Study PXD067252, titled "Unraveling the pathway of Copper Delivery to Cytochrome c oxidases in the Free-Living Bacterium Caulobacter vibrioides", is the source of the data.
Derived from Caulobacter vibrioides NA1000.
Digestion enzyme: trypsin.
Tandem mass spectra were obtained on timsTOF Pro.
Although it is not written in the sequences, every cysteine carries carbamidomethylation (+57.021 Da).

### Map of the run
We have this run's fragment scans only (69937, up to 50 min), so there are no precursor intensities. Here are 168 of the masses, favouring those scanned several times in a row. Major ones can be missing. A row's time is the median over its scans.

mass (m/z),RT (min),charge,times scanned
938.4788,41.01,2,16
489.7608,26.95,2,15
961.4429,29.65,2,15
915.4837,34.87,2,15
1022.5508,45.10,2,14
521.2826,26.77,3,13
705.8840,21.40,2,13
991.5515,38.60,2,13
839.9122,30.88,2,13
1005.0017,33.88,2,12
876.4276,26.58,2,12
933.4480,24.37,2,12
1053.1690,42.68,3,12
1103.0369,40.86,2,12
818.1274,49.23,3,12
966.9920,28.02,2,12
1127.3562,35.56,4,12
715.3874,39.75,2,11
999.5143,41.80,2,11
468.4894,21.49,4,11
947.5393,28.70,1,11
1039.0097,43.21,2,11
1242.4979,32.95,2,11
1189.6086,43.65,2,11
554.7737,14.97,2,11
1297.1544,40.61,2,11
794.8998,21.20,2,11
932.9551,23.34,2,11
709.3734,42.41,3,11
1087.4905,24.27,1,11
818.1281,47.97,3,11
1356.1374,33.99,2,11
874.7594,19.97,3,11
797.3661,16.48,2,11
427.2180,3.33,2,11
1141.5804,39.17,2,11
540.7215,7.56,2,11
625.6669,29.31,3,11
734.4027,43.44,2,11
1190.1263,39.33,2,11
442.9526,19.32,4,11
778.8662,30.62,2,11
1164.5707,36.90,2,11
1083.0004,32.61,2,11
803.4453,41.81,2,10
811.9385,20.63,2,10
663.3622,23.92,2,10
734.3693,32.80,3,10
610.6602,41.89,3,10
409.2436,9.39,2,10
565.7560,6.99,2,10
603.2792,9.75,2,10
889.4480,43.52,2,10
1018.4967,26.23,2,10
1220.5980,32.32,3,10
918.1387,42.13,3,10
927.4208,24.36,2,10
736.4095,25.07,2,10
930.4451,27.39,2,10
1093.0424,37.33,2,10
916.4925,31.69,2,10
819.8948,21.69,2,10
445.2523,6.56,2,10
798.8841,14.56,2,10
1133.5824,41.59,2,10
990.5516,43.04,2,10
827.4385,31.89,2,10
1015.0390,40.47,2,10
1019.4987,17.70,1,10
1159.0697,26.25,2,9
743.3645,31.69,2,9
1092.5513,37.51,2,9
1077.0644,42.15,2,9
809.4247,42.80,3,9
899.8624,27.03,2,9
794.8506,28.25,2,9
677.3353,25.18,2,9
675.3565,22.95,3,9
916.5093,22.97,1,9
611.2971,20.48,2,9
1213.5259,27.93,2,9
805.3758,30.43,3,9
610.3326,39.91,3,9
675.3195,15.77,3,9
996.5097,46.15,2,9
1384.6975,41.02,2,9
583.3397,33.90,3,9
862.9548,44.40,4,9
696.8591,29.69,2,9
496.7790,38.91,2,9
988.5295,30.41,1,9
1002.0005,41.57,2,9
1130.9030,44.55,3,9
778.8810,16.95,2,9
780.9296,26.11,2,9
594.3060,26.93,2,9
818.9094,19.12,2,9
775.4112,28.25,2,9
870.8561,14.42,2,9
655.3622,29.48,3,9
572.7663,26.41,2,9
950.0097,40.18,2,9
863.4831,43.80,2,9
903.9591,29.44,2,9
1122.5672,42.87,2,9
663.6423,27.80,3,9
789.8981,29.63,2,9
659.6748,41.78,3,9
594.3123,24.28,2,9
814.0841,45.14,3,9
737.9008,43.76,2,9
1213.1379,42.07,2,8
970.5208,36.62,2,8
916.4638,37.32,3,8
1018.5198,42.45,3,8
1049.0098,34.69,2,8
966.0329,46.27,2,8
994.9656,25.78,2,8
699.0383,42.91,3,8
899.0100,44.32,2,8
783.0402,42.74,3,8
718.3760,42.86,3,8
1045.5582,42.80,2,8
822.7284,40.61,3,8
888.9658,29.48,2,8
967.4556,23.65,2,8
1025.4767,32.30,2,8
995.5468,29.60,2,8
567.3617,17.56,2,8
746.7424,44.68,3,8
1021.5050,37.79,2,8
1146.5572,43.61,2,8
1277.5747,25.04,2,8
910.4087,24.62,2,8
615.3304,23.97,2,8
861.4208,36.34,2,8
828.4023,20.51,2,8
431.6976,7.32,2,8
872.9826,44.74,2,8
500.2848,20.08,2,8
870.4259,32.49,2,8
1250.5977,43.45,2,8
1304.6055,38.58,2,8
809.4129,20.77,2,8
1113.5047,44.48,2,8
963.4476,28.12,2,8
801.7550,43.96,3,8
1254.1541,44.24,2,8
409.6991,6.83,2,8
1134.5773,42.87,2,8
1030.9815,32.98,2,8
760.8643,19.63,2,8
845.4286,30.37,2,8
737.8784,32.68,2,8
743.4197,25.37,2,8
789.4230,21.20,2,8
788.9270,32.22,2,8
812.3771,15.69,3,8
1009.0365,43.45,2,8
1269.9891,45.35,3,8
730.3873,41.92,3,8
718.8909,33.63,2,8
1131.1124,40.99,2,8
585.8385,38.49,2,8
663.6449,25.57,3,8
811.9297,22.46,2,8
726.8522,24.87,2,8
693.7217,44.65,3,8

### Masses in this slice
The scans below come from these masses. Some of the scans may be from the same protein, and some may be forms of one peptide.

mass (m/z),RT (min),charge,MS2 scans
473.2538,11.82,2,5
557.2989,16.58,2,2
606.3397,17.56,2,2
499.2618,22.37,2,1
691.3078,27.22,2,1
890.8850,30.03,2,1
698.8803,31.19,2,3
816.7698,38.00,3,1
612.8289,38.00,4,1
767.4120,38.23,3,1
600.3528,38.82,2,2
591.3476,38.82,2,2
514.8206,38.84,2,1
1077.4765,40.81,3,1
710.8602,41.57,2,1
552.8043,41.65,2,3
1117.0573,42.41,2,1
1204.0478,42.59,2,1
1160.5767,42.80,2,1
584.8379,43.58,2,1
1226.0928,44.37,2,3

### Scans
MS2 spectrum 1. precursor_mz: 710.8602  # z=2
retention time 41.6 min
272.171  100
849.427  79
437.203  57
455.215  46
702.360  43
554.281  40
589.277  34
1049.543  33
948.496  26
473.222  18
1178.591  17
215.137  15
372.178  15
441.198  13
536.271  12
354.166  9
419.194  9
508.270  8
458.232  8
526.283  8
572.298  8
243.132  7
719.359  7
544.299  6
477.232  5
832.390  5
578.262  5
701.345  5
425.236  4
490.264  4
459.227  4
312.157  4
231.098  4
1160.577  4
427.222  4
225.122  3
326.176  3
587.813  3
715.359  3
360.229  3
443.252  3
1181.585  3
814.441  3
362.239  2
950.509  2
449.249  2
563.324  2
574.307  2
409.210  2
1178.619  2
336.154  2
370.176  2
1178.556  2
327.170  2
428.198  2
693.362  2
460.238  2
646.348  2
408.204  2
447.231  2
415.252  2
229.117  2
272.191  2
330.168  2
Annotation: a2 at 215.14, b2-H2O at 225.12, internal ET at 231.10, b2 at 243.13, y2 at 272.17, internal ETV-H2O at 312.16, internal ETV at 330.17, b3-H2O at 354.17, internal VFL at 360.23, y3-NH3 at 370.18, b3 at 372.18, internal IETV at 443.25, b4-H2O at 455.22, y4 at 458.23, b4 at 473.22, internal ETVF at 477.23, a5 at 544.30, b5-H2O at 554.28, b5 at 572.30, y5 at 589.28, y11²⁺ at 646.35, b6-H2O at 701.35, y6 at 702.36, b6 at 719.36, b7-H2O at 814.44, y7-NH3 at 832.39, y7 at 849.43, y8 at 948.50, y9 at 1049.54, y10-H2O at 1160.58, y10 at 1178.59
Assignment: EIETVFLMADPR (99%)

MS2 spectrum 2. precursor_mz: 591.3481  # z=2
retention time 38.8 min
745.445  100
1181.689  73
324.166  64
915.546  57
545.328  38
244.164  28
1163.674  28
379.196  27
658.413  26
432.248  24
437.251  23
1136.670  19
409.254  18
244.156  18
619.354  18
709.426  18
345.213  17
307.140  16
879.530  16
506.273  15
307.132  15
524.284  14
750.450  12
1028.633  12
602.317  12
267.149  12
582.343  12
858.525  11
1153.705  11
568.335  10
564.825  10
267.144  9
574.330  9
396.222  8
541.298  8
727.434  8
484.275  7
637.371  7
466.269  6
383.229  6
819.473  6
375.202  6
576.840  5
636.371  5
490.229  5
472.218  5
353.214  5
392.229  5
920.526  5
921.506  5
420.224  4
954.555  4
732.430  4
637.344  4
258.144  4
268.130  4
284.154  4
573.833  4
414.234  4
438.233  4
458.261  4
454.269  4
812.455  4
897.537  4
Annotation: no assignments
Assignment: no peptide assigned

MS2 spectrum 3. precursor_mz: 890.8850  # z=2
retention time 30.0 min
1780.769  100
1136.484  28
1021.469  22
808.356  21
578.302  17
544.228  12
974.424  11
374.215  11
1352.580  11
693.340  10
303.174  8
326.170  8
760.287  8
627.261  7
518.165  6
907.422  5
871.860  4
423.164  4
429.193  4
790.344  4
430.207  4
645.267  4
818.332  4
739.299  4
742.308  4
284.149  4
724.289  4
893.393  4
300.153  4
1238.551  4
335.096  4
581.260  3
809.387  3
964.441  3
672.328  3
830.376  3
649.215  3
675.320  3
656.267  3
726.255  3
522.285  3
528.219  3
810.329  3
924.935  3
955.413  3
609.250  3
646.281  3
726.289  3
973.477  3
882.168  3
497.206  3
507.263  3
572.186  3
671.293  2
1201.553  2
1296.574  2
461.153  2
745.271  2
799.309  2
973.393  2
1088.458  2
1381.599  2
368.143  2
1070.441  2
Annotation: b3 at 300.15, y2 at 303.17, y3 at 374.22, b4 at 429.19, b5 at 544.23, y5 at 578.30, b6-H2O at 627.26, b6 at 645.27, y6-H2O at 675.32, y6 at 693.34, b7 at 760.29, y7-H2O at 790.34, b8-H2O at 799.31, y7 at 808.36, y8 at 907.42, b10-H2O at 955.41, y9 at 964.44, b10 at 973.39, y10 at 1021.47, b11-H2O at 1070.44, b11 at 1088.46, y11 at 1136.48, y13 at 1352.58
Assignment: EGLEDTDGGVDDGFAQR (99%)

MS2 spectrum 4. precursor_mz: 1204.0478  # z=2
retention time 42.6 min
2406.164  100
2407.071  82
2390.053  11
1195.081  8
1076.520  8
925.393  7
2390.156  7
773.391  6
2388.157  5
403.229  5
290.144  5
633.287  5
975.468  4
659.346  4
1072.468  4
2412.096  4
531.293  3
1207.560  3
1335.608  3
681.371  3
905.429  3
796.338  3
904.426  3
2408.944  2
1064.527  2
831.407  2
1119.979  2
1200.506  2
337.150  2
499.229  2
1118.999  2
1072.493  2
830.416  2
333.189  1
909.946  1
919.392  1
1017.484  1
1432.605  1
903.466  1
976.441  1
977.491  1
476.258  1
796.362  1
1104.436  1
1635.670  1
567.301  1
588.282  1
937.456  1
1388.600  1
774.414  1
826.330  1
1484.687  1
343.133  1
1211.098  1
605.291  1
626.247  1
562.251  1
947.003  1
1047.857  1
Annotation: y2 at 290.14, y3 at 403.23, y4 at 531.29, a6 at 605.29, b6 at 633.29, y5 at 659.35, y6 at 773.39, b7 at 796.36, y7 at 904.43, y7+i at 905.43, b8 at 925.39, y8 at 975.47, b9 at 1072.47, y9 at 1076.52, y18²⁺ at 1119.00, b10 at 1200.51, y10 at 1207.56, y11 at 1335.61, b12 at 1432.61, p at 2407.07
Assignment: AVADFEYEFQMTAMNQQLDR (90%)

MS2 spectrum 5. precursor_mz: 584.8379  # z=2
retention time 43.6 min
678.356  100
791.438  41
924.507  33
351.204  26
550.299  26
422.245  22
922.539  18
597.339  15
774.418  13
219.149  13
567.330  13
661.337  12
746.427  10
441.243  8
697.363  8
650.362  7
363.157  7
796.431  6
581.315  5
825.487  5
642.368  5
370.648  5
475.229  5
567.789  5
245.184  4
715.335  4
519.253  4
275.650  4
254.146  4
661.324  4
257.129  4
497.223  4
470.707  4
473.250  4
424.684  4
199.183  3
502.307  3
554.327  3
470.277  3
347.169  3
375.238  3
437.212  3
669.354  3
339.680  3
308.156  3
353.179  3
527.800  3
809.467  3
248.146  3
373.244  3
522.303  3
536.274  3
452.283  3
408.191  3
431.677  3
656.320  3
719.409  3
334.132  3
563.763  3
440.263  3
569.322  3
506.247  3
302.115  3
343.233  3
Annotation: a2 at 219.15, y2 at 245.18, internal VPPG at 351.20, y3 at 373.24, b4 at 441.24, internal PPGVAQ at 550.30, b6 at 597.34, b7-H2O at 650.36, b8 at 796.43, y8 at 825.49, y9 at 922.54, b9 at 924.51
Assignment: FVPPGVAQQLL (99%)

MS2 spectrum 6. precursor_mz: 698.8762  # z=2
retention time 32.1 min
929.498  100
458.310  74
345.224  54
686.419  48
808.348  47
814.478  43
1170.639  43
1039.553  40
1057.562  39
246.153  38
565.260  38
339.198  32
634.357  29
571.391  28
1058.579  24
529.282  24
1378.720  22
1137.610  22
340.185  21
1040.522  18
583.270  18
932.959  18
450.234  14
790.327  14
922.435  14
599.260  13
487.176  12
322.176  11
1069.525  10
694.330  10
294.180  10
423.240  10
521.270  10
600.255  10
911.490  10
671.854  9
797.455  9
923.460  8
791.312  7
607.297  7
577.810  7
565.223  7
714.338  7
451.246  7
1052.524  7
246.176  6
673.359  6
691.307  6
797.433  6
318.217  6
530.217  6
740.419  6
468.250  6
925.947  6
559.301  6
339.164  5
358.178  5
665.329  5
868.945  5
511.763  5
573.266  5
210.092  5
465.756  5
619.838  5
Annotation: y2 at 246.15, b3-H2O at 322.18, b3 at 340.19, y3 at 345.22, b4-H2O at 450.23, y4 at 458.31, b4 at 468.25, internal QDQD at 487.18, y9²⁺ at 529.28, b5-H2O at 565.26, y5 at 571.39, b5 at 583.27, y11²⁺ at 634.36, y6 at 686.42, y7-NH3 at 797.46, b7-H2O at 808.35, y7 at 814.48, y8-H2O at 911.49, y8 at 929.50, y9-H2O at 1039.55, y9-NH3 at 1040.52, b9 at 1052.52, y9 at 1057.56, y10 at 1170.64
Assignment: EPIQDQDIIVAR (50%); else EPLQDQDIIVAR (50%)

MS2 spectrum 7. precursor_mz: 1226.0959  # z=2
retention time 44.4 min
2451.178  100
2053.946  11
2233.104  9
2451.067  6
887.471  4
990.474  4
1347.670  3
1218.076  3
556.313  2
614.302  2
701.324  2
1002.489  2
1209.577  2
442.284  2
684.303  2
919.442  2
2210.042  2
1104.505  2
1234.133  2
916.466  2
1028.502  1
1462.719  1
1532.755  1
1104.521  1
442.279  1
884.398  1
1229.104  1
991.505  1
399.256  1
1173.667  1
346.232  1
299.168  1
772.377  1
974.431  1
Annotation: y4 at 442.28, y5 at 556.31, b6 at 614.30, b7-NH3 at 684.30, b7 at 701.32, b8 at 772.38, y8 at 887.47, b9 at 919.44, b10 at 990.47, y9 at 1002.49, b11 at 1104.52, y12 at 1347.67, y14 at 1532.76, y21 at 2233.10, p at 2451.18
Assignment: MSPLANSAFANPTFDSPFNPGLR (99%)

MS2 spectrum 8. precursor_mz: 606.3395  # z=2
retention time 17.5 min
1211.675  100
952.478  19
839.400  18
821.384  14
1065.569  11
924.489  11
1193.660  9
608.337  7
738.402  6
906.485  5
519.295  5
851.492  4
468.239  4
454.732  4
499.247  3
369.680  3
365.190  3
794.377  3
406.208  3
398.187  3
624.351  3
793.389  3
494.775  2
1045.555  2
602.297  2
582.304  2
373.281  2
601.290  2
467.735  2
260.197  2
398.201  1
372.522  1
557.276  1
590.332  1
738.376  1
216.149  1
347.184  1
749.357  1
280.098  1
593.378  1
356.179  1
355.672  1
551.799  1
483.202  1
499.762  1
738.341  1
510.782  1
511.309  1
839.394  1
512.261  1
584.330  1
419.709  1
Annotation: y2 at 260.20, b6²⁺ at 369.68, y3 at 373.28, b8-H2O²⁺ at 467.74, y5-H2O at 593.38, b5 at 601.29, b7-H2O at 821.38, b7 at 839.40, a8 at 924.49, b8 at 952.48, b9 at 1065.57, p at 1211.68
Assignment: VRDETHTLIK (99%)

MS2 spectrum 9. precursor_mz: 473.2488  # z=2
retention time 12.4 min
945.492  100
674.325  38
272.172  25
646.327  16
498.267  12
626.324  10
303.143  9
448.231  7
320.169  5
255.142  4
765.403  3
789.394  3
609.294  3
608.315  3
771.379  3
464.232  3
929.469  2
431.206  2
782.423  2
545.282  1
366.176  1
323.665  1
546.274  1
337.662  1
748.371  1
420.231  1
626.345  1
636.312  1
Annotation: y2-NH3 at 255.14, y2 at 272.17, b2-NH3 at 303.14, b2 at 320.17, b5²⁺ at 337.66, a3 at 420.23, b3-NH3 at 431.21, b3 at 448.23, y4 at 498.27, b4 at 545.28, y5-H2O at 608.32, y5-NH3 at 609.29, y5 at 626.32, a5 at 646.33, b5 at 674.33, y6-NH3 at 765.40, b6 at 771.38, y6 at 782.42, p at 945.49
Assignment: YRQPEPR (99%)

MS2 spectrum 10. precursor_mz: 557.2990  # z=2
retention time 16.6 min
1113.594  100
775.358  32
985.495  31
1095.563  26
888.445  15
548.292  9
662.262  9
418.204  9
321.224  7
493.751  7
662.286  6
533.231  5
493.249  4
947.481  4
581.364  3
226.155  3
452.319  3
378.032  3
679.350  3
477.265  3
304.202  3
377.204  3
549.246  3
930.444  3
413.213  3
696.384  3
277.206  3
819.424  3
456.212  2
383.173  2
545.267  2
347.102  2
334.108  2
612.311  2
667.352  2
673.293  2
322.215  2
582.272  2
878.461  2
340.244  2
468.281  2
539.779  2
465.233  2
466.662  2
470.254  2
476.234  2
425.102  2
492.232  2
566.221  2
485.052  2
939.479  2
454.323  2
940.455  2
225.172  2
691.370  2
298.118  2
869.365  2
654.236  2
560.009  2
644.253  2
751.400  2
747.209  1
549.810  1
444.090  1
Annotation: b2 at 226.16, b3-H2O at 321.22, b3-NH3 at 322.22, y3 at 418.20, b4 at 452.32, y8²⁺ at 493.25, y4 at 533.23, p-H2O²⁺ at 548.29, b5 at 581.36, b6 at 696.38, y6 at 775.36, y7 at 888.45, b8 at 939.48, y8 at 985.50, p at 1113.59
Assignment: KPILEDQDR (99%)

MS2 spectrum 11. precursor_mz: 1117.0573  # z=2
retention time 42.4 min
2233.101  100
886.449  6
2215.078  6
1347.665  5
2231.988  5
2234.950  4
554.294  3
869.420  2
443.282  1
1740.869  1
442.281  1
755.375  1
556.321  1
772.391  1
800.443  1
Compared with scan 7, the neutral mass is about 218.08 Da lighter. Recurring here: scan 7's y4, y5 and y12. Shifted by that mass: that scan's b8 to 554.29 (b6 here), b10 to 772.39 (b8 here), b11 to 886.45 (b9 here).
Annotation: y4 at 442.28, b6 at 554.29, y5 at 556.32, b8-NH3 at 755.38, b8 at 772.39, y7 at 800.44, b9-NH3 at 869.42, b9 at 886.45, y12 at 1347.67, p at 2233.10
Assignment: PLANSAFANPTFDSPFNPGLR (90%)

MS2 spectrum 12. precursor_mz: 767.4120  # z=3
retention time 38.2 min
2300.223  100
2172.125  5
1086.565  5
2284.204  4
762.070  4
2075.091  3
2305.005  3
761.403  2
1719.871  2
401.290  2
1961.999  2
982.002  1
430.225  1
Compared with scan 10, this peptide measures about 1186.63 Da heavier. Shifted by that mass, divided by the ion's charge: scan 10's y4 to 1719.87 (y14 here), y6 to 1962.00 (y16 here), y7 to 2075.09 (y17 here), y8 to 2172.13 (y18 here), y8²⁺ to 1086.57 (y18²⁺ here).
Annotation: y3 at 401.29, p-H2O³⁺ at 761.40, y18²⁺ at 1086.57, y14 at 1719.87, y16 at 1962.00, y17 at 2075.09, y18 at 2172.13, p at 2300.22
Assignment: KPILEDQDRNPLTYTDLIR (90%)

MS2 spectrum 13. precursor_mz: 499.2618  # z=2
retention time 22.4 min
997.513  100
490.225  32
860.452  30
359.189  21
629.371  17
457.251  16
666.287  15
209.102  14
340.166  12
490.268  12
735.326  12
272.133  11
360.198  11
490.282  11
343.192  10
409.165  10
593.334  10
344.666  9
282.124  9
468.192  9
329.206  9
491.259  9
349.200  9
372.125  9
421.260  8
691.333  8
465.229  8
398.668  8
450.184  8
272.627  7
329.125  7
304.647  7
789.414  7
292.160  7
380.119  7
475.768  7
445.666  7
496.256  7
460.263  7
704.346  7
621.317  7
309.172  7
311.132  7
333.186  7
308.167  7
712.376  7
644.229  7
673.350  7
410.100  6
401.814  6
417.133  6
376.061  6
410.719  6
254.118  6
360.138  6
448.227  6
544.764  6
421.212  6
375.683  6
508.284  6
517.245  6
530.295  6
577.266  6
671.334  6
Annotation: b2 at 209.10, b3 at 308.17, y3 at 359.19, b4 at 421.26, y4 at 490.23, b5-H2O at 490.28, b5 at 508.28, y5 at 577.27, b6-H2O at 621.32, y7 at 789.41, y8 at 860.45, p at 997.51
Assignment: HAVISMPDK (99%)

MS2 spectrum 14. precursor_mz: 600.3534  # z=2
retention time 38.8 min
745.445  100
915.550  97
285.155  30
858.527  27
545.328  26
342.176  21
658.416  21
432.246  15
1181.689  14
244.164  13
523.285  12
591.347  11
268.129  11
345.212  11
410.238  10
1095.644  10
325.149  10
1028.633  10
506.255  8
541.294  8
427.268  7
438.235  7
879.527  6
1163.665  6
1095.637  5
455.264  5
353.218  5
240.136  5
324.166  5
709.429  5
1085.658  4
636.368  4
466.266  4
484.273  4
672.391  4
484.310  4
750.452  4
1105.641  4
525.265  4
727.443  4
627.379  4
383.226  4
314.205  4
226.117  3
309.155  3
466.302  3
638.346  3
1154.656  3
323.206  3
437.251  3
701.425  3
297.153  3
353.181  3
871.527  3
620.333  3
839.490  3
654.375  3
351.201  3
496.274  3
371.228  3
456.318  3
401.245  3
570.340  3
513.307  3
Annotation: y2 at 244.16, b3-NH3 at 268.13, b3 at 285.16, internal ISI at 314.21, b4-H2O at 324.17, b4-NH3 at 325.15, b4 at 342.18, y3 at 345.21, internal LGIS at 371.23, a5 at 427.27, y4 at 432.25, b5-H2O at 437.25, b5-NH3 at 438.24, b5 at 455.26, b6-NH3 at 525.27, y5 at 545.33, p-H2O²⁺ at 591.35, b7-NH3 at 638.35, y6 at 658.42, y7 at 745.45, b8-H2O at 750.45, y8 at 858.53, y9 at 915.55, y10 at 1028.63, y11 at 1085.66
Assignment: NGLGISILSTPK (99%)

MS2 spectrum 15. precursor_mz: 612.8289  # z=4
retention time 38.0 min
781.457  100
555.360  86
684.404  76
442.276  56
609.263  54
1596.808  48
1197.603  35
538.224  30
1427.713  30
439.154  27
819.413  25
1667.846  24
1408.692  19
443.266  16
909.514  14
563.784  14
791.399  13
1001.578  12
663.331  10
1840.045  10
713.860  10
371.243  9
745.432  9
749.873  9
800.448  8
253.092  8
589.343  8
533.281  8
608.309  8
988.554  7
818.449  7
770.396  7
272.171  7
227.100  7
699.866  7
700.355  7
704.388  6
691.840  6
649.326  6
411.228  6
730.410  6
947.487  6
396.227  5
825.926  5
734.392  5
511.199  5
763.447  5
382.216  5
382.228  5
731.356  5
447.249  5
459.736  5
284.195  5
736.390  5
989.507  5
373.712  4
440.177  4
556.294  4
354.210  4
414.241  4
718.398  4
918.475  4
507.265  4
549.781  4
Annotation: internal PE at 227.10, b2 at 253.09, y2 at 272.17, internal LVA at 284.20, y3-NH3 at 354.21, y3 at 371.24, y7-H2O²⁺ at 382.23, b4 at 439.15, y4 at 442.28, b9²⁺ at 459.74, b5 at 538.22, y5 at 555.36, b11²⁺ at 563.78, internal PLVAHA at 589.34, b6 at 609.26, b13²⁺ at 663.33, y6 at 684.40, b14²⁺ at 713.86, y14²⁺ at 730.41, y7-H2O at 763.45, b15²⁺ at 770.40, y7 at 781.46, y9 at 909.51, b9 at 918.48, b19²⁺ at 947.49, b10 at 989.51, b12 at 1197.60, b14-H2O at 1408.69, b16 at 1596.81, b17 at 1667.85, y18 at 1840.05
Assignment: HDADVAPLVAHAQTIGAPELAVPR (99%)

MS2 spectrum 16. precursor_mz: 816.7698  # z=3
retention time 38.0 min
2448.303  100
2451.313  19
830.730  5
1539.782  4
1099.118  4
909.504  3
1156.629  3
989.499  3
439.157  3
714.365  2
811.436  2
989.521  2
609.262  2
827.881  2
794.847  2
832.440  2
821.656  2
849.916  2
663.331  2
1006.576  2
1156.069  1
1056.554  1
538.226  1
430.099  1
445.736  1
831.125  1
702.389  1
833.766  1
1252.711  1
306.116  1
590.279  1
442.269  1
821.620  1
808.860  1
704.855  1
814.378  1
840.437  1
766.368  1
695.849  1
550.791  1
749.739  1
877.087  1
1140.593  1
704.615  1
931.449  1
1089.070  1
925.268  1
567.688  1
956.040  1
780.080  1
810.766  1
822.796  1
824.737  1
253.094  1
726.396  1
The same neutral mass as scan 15, in a different charge state and at about the same time. Recurring here: scan 15's b2, b4, b5, b6, b10, b13²⁺, y4 and y9.
Annotation: b2 at 253.09, b3-H2O at 306.12, b4 at 439.16, y4 at 442.27, b5 at 538.23, b6 at 609.26, b13²⁺ at 663.33, b14-H2O²⁺ at 704.86, p-H2O³⁺ at 810.77, y9 at 909.50, y19²⁺ at 956.04, b10 at 989.50, b22²⁺ at 1089.07, b15 at 1539.78, p at 2448.30
Assignment: HDADVAPLVAHAQTIGAPELAVPR (90%)

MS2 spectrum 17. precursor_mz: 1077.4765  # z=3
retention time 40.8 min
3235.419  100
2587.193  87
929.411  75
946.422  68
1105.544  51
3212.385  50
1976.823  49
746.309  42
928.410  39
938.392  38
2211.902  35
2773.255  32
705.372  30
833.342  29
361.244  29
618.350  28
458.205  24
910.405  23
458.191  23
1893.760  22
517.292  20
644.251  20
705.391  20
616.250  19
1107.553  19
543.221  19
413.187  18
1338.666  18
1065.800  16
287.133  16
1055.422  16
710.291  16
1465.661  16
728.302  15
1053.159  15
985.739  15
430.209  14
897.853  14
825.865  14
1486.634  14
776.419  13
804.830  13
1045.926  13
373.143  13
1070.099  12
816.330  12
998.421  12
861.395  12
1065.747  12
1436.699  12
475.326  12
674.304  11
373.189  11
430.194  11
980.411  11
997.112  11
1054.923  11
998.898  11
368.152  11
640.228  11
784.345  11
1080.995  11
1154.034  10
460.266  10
Annotation: y3 at 361.24, a5 at 430.19, b5 at 458.19, b7 at 644.25, b18²⁺ at 897.85, b19-H2O²⁺ at 938.39, y9 at 1105.54, y12 at 1436.70, b19 at 1893.76, b20-H2O at 1976.82, y23 at 2587.19, y25 at 2773.26
Assignment: EDGGVDAPEGGWHDTGDVVTMSDDQWITIK (60%)

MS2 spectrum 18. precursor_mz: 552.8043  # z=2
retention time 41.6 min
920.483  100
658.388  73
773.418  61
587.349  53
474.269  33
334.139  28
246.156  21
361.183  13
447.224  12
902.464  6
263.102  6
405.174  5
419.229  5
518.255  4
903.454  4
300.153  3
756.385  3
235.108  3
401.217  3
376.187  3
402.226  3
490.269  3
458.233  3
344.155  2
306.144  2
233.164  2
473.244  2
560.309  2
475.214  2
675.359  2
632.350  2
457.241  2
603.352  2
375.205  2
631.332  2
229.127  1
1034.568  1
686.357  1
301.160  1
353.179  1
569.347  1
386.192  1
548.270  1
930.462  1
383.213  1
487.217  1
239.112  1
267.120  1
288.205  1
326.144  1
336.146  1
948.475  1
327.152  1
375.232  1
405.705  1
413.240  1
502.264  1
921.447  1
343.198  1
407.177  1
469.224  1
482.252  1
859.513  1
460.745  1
Annotation: y2-NH3 at 229.13, internal FD-CO at 235.11, y2 at 246.16, internal FD at 263.10, internal DAL at 300.15, internal FDA at 334.14, y3-NH3 at 344.16, y3 at 361.18, internal IFD at 376.19, internal DALI at 413.24, a4 at 419.23, b4 at 447.22, y4-NH3 at 457.24, y8²⁺ at 460.75, y4 at 474.27, y5 at 587.35, y6 at 658.39, y7-NH3 at 756.39, y7 at 773.42, y8-H2O at 902.46, y8-NH3 at 903.45, y8 at 920.48
Assignment: AIFDALIDAR (99%)

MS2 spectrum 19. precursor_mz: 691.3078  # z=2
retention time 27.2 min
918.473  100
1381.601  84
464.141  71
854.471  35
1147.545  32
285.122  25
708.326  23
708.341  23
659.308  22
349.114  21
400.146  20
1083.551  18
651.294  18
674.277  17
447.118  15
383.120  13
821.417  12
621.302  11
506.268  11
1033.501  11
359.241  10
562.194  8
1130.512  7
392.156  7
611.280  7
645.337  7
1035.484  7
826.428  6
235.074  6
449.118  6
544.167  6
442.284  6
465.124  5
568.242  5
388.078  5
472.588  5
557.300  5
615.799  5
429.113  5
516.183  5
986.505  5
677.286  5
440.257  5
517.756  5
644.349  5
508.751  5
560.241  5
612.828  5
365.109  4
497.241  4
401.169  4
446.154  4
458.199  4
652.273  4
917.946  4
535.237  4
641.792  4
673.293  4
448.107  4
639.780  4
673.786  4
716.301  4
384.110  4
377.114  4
Annotation: b2 at 235.07, b3 at 349.11, y3 at 359.24, internal M[+15.9949]ND at 377.11, b4-CH4SO at 400.15, b4-NH3 at 447.12, b4 at 464.14, y4 at 506.27, b5-NH3 at 544.17, y5-CH4SO at 557.30, internal PLSDM[+15.9949] at 560.24, y5 at 621.30, p-CH4SO²⁺ at 659.31, b6 at 674.28, y6 at 708.34, y7 at 821.42, y8-CH4SO at 854.47, y8 at 918.47, y9 at 1033.50, y10-NH3 at 1130.51, y10 at 1147.55, p at 1381.60
Assignment: SM[+15.9949]NDPLSDM[+15.9949]IAR (99%)

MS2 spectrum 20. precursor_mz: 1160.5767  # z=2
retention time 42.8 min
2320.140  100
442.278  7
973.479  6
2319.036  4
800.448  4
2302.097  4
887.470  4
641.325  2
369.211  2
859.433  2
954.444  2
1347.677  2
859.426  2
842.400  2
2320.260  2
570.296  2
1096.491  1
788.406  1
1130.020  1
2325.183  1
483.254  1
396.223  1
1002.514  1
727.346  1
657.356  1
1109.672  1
Relative to scan 11, the neutral mass is about 87.04 Da heavier. The peaks in common include scan 11's y4, y7 and y12. Shifted by that mass: that scan's b6 to 641.33 (b7 here), b8 to 859.43 (b9 here), b9 to 973.48 (b10 here).
Annotation: b4 at 369.21, internal PLAN at 396.22, y4 at 442.28, b5 at 483.25, b6 at 570.30, b7 at 641.33, b8 at 788.41, y7 at 800.45, b9-NH3 at 842.40, b9 at 859.43, y8 at 887.47, b10 at 973.48, y9 at 1002.51, y12 at 1347.68, p at 2320.14
Assignment: SPLANSAFANPTFDSPFNPGLR (99%)

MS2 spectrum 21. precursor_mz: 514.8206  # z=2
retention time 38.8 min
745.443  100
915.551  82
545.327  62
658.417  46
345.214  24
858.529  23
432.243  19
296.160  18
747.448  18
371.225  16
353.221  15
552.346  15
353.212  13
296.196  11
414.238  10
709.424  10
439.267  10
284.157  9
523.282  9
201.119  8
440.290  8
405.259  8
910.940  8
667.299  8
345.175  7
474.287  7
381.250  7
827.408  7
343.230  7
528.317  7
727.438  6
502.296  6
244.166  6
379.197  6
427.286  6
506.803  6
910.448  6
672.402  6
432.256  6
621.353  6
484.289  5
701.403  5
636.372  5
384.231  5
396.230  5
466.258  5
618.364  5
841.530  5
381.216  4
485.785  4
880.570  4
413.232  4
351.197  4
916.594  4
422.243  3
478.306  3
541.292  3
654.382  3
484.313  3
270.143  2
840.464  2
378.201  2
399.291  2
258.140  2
Compared with scan 14, this peptide measures about 171.07 Da lighter. Shared peaks include scan 14's y2, y3, y4, y5, y6, y7, y8 and y9.
Annotation: y2 at 244.17, y3 at 345.21, b4-H2O at 353.22, b4 at 371.23, y4-H2O at 414.24, y4 at 432.24, b5 at 484.31, y5 at 545.33, y6 at 658.42, y7-H2O at 727.44, y7 at 745.44, y8 at 858.53, y9 at 915.55
Assignment: LGISILSTPK (99%)

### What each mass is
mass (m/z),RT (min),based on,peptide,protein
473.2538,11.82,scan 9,YRQPEPR,thiL
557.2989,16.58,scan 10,KPILEDQDR,Acyl-acyl carrier protein synthetase (A0A0H3C7G6)
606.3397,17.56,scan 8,VRDETHTLIK,Acyl-acyl carrier protein synthetase (A0A0H3C7G6)
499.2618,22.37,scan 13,HAVISMPDK,Acyl-acyl carrier protein synthetase (A0A0H3C7G6)
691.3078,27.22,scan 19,SM[+15.9949]NDPLSDM[+15.9949]IAR,rpsH
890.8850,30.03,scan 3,EGLEDTDGGVDDGFAQR,Xre-family transcriptional regulator (A0A0H3C9Q5)
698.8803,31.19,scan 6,EPIQDQDIIVAR (I or L uncertain),Methyltransferase (A0A0H3C980)
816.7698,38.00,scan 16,HDADVAPLVAHAQTIGAPELAVPR,Acyl-acyl carrier protein synthetase (A0A0H3C7G6)
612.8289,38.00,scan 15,HDADVAPLVAHAQTIGAPELAVPR,Acyl-acyl carrier protein synthetase (A0A0H3C7G6)
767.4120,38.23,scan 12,KPILEDQDRNPLTYTDLIR,Acyl-acyl carrier protein synthetase (A0A0H3C7G6)
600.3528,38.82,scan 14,NGLGISILSTPK,rpsH
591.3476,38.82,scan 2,unlabelled,-
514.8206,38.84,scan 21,LGISILSTPK,rpsH
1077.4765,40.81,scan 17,EDGGVDAPEGGWHDTGDVVTMSDDQWITIK (uncertain),"Acyl-acyl carrier protein synthetase (A0A0H3C7G6), if the peptide is right"
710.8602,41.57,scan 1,EIETVFLMADPR,coaD
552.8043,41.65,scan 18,AIFDALIDAR,Acyl-acyl carrier protein synthetase (A0A0H3C7G6)
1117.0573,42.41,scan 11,PLANSAFANPTFDSPFNPGLR,Uncharacterized protein (A0A0H3CAT4)
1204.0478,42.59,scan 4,AVADFEYEFQMTAMNQQLDR,coaD
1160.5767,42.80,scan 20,SPLANSAFANPTFDSPFNPGLR,Uncharacterized protein (A0A0H3CAT4)
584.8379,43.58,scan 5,FVPPGVAQQLL,coaD
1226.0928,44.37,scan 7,MSPLANSAFANPTFDSPFNPGLR,Uncharacterized protein (A0A0H3CAT4)

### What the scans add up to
- Scans 1, 4 and 5: 3 peptides of Phosphopantetheine adenylyltransferase (coaD, B8GVE7). These scans cover residues 94-125 and 147-157 of its 163 residues.
- Scans 7, 11 and 20: 3 peptides of Uncharacterized protein (CCNA_03118, A0A0H3CAT4). These scans cover residues 1-23 of its 79 residues.
- Scans 8, 10, 12, 13, 15, 16 and 18: 6 peptides of Acyl-acyl carrier protein synthetase (CCNA_01807, A0A0H3C7G6). These scans cover residues 13-22, 29-47, 300-309, 441-449 and 462-485 of its 517 residues. Scan 17 may belong here too.
- Scans 14, 19 and 21: 3 peptides of Small ribosomal subunit protein uS8 (rpsH, B8H4E8). These scans cover residues 2-13 and 99-110 of its 132 residues.